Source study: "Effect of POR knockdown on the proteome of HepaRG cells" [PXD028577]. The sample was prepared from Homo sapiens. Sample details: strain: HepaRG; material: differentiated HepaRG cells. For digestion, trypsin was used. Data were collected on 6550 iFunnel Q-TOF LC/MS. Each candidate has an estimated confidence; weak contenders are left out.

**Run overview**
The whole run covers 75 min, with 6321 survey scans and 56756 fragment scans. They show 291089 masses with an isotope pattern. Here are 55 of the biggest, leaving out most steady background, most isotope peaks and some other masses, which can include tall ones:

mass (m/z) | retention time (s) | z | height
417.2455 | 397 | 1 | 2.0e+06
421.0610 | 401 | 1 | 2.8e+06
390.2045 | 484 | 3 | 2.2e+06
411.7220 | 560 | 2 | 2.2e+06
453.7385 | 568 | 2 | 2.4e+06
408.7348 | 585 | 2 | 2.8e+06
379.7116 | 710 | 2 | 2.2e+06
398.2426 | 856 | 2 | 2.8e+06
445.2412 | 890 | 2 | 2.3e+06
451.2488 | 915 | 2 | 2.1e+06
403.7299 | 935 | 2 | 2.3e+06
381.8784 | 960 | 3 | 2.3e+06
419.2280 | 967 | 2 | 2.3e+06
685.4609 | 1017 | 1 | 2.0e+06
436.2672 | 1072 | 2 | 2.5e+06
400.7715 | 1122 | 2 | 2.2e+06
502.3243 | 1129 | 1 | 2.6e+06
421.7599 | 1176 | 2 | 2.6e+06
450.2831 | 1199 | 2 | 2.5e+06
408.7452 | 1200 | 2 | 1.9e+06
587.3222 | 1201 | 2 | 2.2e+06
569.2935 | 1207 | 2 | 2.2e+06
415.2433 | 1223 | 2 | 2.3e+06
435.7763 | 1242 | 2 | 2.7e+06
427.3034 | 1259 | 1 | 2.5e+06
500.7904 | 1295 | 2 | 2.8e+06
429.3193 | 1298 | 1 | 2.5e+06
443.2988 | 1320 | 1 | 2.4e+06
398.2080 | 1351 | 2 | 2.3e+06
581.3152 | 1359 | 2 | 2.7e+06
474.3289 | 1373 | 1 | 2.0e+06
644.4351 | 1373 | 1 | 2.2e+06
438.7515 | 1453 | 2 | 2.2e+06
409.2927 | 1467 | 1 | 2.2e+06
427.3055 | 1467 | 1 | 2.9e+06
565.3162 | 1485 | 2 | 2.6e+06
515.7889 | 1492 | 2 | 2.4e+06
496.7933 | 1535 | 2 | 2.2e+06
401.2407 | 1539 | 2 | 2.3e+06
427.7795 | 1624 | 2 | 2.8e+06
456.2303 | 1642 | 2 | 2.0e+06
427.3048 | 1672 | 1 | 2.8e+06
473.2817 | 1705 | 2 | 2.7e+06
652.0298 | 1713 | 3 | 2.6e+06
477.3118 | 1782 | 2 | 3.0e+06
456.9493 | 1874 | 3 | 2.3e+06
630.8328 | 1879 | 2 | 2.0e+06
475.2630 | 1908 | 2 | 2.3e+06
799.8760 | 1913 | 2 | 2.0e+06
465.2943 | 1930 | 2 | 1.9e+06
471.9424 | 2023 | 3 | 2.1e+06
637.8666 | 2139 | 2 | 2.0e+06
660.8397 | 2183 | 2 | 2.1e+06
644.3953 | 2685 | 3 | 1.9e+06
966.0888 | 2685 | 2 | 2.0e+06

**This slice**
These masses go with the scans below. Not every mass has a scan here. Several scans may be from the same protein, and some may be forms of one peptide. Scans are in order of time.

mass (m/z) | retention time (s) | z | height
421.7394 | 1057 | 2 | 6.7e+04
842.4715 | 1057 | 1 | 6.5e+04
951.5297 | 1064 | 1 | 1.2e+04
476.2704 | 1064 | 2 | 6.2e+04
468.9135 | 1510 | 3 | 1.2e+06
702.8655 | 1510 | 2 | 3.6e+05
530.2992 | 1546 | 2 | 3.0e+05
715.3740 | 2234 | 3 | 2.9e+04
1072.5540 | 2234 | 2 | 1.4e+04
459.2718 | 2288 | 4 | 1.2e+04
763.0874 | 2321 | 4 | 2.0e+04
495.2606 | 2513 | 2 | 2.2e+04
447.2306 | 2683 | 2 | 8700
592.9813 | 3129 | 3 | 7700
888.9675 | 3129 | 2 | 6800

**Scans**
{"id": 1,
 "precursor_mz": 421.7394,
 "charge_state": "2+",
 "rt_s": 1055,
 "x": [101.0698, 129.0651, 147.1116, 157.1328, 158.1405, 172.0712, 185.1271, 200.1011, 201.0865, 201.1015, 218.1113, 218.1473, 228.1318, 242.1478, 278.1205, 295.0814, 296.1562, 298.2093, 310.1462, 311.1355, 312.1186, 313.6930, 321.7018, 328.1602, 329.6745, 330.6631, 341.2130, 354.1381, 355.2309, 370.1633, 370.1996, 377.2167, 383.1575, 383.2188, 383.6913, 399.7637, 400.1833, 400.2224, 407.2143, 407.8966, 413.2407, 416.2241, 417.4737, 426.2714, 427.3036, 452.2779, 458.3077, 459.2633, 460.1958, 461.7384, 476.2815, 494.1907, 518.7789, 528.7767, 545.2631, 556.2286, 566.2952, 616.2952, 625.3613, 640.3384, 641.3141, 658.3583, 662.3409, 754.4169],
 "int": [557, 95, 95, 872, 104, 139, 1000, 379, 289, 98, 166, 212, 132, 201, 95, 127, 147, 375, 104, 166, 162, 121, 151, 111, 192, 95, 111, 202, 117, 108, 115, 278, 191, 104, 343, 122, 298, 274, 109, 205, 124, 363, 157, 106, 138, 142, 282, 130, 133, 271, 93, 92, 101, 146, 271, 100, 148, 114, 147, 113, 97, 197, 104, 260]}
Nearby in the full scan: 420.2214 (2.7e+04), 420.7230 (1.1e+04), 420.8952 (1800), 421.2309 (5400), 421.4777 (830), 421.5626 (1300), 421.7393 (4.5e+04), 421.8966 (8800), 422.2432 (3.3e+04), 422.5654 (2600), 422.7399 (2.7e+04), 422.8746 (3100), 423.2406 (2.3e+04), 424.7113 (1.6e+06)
Top candidate: ALLQAQQA 0.98
Assigned peaks:
101.0698  immonium Q
157.1328  a2
185.1271  b2
200.1011  y2-H2O
201.0865  y2-NH3
218.1113  y2
298.2093  b3
328.1602  y3-H2O
355.2309  int(LLQ)
400.1833  y4-NH3
426.2714  b4
545.2631  y5
625.3613  b6
641.3141  y6-NH3

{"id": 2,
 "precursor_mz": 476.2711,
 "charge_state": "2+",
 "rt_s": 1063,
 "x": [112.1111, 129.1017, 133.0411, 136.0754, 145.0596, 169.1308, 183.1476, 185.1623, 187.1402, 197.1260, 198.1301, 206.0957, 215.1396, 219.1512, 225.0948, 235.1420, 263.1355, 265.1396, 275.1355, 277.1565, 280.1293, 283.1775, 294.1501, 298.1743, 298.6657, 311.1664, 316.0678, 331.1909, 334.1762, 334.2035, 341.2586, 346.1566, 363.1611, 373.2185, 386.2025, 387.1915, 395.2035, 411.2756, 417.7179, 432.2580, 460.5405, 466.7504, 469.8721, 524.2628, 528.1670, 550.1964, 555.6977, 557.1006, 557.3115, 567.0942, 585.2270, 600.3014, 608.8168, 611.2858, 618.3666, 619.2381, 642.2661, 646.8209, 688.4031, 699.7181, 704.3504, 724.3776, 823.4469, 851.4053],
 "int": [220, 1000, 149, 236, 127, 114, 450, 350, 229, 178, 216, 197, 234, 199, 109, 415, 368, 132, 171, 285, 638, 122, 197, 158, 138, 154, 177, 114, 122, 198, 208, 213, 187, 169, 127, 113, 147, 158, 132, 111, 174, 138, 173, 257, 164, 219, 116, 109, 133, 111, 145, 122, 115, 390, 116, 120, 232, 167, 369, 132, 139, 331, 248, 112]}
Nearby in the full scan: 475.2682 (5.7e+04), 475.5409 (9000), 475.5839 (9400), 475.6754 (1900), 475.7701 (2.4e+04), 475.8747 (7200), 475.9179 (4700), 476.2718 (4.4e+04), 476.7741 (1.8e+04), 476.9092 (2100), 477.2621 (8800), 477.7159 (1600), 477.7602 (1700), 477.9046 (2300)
Top candidate: KVISYWR 0.90
Assigned peaks:
136.0754  immonium Y
341.2586  b3
524.2628  y3
724.3776  y5
823.4469  y6

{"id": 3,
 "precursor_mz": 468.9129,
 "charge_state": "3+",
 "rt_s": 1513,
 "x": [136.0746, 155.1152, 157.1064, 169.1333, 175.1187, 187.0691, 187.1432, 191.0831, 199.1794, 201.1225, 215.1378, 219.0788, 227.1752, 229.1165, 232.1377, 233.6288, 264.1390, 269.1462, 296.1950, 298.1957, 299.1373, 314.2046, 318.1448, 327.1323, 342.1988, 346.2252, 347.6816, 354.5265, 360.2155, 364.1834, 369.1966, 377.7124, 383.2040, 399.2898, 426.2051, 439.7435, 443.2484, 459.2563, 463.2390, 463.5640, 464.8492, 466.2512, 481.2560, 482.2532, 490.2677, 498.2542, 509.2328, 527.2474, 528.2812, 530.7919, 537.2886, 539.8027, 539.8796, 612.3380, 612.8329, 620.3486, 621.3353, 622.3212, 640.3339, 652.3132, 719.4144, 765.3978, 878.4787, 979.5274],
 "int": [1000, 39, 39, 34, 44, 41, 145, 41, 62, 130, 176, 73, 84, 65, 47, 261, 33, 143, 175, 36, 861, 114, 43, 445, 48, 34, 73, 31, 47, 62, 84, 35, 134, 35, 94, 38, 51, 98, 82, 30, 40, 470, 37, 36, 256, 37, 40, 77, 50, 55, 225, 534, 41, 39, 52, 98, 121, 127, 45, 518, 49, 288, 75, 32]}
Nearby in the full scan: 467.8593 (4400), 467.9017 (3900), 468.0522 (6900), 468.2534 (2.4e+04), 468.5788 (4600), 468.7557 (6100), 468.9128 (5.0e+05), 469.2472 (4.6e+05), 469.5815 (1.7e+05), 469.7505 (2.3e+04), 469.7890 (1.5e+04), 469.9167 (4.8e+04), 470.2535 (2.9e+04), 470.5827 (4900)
Top candidate: YYVTIIDAPGHR 0.99
Assigned peaks:
136.0746  immonium Y
157.1064  y1-H2O
175.1187  y1
187.0691  int(DA)
187.1432  int(TI-CO)
199.1794  int(II-CO)
201.1225  int(VT)
215.1378  int(TI)
227.1752  int(II)
229.1165  int(ID)
233.6288  y4^2
269.1462  y5^2
296.1950  int(VTI-H2O)
299.1373  a2
314.2046  int(VTI)
318.1448  y6-NH3^2
327.1323  b2
342.1988  int(IID)
364.1834  int(YVT)
369.1966  y3
383.2040  y7^2
426.2051  b3
439.7435  y8^2
443.2484  int(TIID)
463.2390  p-NH3^3
466.2512  y4
490.2677  y9^2
509.2328  b4-H2O
527.2474  b4
530.7919  y10-H2O^2
537.2886  y5
539.8027  y10^2
612.3380  a5
621.3353  y11^2
622.3212  b5-H2O
640.3339  b5
652.3132  y6
765.3978  y7
878.4787  y8
979.5274  y9

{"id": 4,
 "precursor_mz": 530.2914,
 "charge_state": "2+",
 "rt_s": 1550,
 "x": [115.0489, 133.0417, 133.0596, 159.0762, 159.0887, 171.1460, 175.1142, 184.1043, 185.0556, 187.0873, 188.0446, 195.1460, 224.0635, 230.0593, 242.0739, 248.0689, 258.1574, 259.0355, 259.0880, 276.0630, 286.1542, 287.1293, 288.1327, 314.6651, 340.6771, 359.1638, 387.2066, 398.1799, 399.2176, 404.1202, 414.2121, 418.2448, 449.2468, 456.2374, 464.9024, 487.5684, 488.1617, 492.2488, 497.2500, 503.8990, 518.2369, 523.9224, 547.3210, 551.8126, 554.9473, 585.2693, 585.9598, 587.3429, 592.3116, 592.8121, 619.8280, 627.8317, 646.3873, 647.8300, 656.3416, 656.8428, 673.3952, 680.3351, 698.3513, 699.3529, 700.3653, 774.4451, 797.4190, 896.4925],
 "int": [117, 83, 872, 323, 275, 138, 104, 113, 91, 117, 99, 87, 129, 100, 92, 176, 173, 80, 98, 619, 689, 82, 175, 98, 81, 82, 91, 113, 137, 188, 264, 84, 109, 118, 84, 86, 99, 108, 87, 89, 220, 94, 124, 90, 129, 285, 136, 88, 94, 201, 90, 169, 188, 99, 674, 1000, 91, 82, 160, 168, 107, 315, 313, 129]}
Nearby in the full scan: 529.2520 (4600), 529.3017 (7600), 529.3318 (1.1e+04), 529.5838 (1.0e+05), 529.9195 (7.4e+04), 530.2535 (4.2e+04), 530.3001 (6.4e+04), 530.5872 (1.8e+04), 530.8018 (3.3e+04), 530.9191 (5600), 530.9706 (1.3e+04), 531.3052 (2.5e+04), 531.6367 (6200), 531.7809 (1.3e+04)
Top candidate: no peptide assigned

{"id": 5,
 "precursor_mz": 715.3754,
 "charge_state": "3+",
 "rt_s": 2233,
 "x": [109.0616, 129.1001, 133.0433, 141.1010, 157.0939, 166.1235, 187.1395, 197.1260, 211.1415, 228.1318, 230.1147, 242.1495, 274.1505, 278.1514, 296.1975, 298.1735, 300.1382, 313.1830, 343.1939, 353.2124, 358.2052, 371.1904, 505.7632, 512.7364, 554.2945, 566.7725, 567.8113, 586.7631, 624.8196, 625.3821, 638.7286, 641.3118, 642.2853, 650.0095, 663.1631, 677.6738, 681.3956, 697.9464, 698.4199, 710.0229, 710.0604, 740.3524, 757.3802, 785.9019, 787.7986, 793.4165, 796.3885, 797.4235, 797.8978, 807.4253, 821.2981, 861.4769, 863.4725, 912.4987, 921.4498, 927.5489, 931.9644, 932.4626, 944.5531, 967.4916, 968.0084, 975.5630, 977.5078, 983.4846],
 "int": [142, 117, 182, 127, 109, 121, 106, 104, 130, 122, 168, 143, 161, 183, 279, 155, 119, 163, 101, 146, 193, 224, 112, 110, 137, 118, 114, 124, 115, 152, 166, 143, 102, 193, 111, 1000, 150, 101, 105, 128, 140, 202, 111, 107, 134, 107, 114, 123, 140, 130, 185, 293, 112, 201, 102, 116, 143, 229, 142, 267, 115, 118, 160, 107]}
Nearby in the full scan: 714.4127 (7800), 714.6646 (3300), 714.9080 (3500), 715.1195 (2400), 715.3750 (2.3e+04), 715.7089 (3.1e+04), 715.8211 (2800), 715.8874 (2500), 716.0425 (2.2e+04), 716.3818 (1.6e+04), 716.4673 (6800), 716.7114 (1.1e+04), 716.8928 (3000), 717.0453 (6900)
Top candidate: LPASALLGEENKGFYYIMK 0.90
Assigned peaks:
129.1001  y1-H2O
211.1415  b2
278.1514  y2
554.2945  y4
677.6738  y18^3
796.3885  y13^2
921.4498  y7
931.9644  y16^2
932.4626  y16^2 iso1
967.4916  y17^2

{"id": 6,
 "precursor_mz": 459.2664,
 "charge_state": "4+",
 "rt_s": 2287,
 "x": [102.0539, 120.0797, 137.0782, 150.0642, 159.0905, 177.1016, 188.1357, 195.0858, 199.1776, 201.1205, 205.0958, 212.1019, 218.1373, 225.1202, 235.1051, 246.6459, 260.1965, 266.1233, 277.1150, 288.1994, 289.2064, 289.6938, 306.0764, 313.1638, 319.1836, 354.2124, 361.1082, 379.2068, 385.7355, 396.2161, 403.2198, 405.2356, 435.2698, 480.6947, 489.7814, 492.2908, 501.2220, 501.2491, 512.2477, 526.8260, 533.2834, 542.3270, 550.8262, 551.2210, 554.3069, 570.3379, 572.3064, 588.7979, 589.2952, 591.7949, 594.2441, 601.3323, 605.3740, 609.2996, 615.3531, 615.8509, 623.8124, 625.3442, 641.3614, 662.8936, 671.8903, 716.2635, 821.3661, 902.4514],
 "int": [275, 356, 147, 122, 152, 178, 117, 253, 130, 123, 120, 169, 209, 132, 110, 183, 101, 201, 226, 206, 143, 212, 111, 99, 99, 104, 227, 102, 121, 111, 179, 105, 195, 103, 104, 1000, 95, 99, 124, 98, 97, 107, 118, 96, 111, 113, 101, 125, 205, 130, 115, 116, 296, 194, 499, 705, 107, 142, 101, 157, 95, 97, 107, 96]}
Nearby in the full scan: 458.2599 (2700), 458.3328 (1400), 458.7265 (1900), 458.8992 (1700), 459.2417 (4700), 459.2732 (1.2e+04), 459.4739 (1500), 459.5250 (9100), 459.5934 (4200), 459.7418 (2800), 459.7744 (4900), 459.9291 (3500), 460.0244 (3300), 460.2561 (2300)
Top candidate: unassigned

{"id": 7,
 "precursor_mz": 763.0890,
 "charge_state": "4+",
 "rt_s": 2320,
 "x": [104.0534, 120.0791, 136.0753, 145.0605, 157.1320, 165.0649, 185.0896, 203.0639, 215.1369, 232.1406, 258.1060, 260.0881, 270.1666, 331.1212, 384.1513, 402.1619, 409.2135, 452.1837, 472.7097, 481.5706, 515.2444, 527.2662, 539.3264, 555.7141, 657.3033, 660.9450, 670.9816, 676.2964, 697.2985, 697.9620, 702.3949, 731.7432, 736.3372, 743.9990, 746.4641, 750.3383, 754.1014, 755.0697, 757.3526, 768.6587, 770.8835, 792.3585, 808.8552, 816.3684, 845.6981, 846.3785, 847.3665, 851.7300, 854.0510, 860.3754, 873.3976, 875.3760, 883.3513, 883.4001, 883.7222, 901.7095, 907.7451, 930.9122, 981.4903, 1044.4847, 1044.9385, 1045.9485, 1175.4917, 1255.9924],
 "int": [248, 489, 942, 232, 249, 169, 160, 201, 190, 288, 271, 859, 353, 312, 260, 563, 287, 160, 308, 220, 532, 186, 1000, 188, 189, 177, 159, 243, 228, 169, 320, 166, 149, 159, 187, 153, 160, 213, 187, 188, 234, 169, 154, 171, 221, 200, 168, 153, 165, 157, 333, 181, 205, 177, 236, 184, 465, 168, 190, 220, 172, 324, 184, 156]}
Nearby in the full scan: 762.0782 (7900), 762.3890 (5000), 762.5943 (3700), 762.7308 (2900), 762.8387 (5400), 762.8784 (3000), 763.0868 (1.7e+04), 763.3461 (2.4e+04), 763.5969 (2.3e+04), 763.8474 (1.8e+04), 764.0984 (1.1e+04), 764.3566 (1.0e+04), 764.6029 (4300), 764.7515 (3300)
Top candidate: SGDAAIVDMVPGKPM(ox)C(cam)VESFSDYPPLGR and a calcium ion in place of two protons (+37.947 Da), position not fixed by the fragments 0.35
Assigned peaks:
104.0534  immonium M
120.0791  immonium F
136.0753  immonium Y
145.0605  b2
203.0639  int(SD)
232.1406  y2
258.1060  int(DAA)
260.0881  b3
270.1666  y5^2
331.1212  b4
384.1513  b5-H2O
402.1619  b5
409.2135  y7^2
515.2444  b6
527.2662  int(PGKPM(ox))
539.3264  y5
702.3949  y6
845.6981  y22^3
860.3754  b9
883.4001  y23^3
1045.9485  y18^2
1255.9924  b23^2

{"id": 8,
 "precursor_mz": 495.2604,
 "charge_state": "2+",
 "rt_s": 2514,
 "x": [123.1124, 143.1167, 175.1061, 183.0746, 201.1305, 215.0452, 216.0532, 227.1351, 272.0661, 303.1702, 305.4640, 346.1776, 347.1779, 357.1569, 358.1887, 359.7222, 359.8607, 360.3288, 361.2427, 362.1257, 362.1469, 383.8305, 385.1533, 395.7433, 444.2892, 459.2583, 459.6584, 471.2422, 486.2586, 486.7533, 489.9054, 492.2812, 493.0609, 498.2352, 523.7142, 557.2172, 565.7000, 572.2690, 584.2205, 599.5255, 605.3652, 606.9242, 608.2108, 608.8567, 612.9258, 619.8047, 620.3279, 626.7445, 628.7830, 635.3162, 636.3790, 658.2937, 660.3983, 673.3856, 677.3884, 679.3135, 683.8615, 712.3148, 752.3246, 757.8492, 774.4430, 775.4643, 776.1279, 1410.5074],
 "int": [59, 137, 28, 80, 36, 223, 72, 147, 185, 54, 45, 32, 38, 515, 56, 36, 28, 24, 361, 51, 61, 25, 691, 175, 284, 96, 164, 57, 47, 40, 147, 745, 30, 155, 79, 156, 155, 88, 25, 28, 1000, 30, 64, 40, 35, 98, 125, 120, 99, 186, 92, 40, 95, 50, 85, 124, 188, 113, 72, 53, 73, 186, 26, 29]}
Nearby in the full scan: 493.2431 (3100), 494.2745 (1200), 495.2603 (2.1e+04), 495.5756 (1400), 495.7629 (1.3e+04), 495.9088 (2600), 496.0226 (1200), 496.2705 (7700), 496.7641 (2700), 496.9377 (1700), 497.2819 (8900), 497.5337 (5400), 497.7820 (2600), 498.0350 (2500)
Top candidate: C(pyrocam)AGLLMTLK 0.50
Assigned peaks:
215.0452  b2
272.0661  b3
346.1776  int(LMT)
357.1569  a4
359.7222  y6^2
361.2427  y3
385.1533  b4
459.2583  int(LLMT)
486.2586  p-H2O^2
486.7533  p-NH3^2
492.2812  y4
498.2352  b5
605.3652  y5
712.3148  b7-H2O
775.4643  y7

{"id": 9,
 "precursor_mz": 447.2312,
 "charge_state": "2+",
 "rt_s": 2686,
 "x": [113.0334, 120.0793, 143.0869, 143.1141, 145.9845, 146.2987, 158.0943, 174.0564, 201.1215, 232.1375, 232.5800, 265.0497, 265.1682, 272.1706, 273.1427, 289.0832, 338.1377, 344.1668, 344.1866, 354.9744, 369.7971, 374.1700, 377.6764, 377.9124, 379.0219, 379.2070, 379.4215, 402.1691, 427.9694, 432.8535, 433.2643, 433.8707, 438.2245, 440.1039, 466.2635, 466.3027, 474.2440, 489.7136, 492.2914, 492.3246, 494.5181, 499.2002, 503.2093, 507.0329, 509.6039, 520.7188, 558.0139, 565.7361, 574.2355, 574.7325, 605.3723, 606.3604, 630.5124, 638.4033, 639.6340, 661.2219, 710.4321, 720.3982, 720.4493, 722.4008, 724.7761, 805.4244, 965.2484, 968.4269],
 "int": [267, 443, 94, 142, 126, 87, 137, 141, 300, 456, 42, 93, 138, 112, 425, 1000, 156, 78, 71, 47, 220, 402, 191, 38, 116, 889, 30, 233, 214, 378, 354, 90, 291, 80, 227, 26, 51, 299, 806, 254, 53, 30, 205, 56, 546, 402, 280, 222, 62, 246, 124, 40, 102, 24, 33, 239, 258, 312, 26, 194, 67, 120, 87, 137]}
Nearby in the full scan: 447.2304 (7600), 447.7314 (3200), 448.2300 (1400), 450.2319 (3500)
Top candidate: (ac)-MDIIFGR 0.50 / (ac)-MDLLFGR 0.50
Assigned peaks (best match):
120.0793  immonium F
158.0943  y1-NH3
174.0564  b1
232.1375  y2
289.0832  b2
374.1700  a3
379.2070  y3
402.1691  b3
438.2245  p-H2O^2
492.2914  y4
605.3723  y5
720.3982  y6

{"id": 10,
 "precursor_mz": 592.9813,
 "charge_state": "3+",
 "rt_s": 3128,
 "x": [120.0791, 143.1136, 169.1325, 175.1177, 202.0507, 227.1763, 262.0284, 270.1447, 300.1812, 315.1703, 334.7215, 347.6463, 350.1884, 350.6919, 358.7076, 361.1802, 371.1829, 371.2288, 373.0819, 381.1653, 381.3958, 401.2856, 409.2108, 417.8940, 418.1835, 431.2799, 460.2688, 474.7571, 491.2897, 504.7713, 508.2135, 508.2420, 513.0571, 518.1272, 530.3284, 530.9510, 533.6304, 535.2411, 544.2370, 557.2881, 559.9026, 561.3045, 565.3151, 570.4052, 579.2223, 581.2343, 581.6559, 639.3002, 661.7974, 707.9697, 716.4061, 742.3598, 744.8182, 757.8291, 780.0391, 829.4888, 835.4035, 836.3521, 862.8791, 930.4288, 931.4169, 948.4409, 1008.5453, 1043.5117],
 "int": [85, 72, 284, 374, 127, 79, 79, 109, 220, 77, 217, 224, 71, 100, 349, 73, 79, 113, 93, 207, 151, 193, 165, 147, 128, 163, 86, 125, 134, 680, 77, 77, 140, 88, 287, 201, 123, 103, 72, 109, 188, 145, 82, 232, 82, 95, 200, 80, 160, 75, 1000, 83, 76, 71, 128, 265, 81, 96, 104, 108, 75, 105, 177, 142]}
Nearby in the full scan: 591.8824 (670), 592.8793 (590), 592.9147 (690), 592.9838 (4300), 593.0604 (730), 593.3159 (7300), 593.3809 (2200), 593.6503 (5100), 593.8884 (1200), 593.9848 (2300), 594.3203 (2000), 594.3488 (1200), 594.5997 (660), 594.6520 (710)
Top candidate: QTC(cam)STLSGLLWELIR 0.90
Assigned peaks:
175.1177  y1
358.7076  y5^2
371.2288  int(LSGL)
401.2856  y3
530.3284  y4
716.4061  y5
829.4888  y6
930.4288  b9-H2O
931.4169  b9-NH3
948.4409  b9
1043.5117  b10-H2O

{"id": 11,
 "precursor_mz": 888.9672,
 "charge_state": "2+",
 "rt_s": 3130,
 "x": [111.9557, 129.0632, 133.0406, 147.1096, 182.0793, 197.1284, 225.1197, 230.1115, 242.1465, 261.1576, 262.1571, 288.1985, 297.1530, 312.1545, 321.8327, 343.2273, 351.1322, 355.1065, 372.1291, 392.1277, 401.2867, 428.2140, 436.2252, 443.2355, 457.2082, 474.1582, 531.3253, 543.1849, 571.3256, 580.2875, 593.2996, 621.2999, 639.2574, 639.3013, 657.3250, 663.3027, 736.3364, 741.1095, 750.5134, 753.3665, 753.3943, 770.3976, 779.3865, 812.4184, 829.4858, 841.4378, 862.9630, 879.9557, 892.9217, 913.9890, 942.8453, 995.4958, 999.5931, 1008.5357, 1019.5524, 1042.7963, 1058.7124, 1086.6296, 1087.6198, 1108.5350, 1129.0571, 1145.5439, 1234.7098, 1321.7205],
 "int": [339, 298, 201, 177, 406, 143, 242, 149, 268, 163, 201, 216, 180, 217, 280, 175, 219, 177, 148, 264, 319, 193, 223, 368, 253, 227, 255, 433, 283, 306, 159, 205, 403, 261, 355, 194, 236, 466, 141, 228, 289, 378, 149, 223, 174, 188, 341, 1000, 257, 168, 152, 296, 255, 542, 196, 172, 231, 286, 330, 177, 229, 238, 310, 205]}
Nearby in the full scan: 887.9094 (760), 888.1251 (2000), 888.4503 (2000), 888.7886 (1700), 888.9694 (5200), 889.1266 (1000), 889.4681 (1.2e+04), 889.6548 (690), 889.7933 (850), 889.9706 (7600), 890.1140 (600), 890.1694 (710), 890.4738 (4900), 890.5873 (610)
Top candidate: QTC(cam)STLSGLLWELIR 0.90
Assigned peaks:
133.0406  immonium C(cam)
230.1115  b2
288.1985  y2
372.1291  b3-H2O
401.2867  y3
829.4858  y6
879.9557  p-H2O^2
999.5931  y8
1086.6296  y9

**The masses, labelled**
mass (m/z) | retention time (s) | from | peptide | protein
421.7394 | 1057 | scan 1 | ALLQAQQA | ASL
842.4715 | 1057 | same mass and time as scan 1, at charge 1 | ALLQAQQA | ASL
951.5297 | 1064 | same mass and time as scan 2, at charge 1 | KVISYWR | EPHX1
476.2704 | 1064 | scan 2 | KVISYWR | EPHX1
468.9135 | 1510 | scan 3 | YYVTIIDAPGHR | EEF1A1 (or a close relative)
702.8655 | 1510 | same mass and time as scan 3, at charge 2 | YYVTIIDAPGHR | EEF1A1 (or a close relative)
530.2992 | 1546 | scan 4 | unknown | -
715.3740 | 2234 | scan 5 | LPASALLGEENKGFYYIMK | ACADL
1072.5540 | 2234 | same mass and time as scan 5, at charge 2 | LPASALLGEENKGFYYIMK | ACADL
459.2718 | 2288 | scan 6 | unknown | -
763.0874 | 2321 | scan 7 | SGDAAIVDMVPGKPM(ox)C(cam)VESFSDYPPLGR with a calcium ion in place of two protons (+37.947 Da) (unlocalised) (only a guess) | EEF1A1 (or a close relative), if the peptide is right
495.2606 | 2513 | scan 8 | C(pyrocam)AGLLMTLK (uncertain) | ASL, if the peptide is right
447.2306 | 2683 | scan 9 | (ac)-MDIIFGR (I or L uncertain) | BCO1 (or a close relative)
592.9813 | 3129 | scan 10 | QTC(cam)STLSGLLWELIR | ASL
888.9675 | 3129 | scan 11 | QTC(cam)STLSGLLWELIR | ASL

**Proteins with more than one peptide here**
- Scans 1, 10 and 11: 2 peptides of Argininosuccinate lyase (ASL, P04424). These scans cover residues 127-141 and 457-464 of its 464 residues. Scan 8 may belong here too.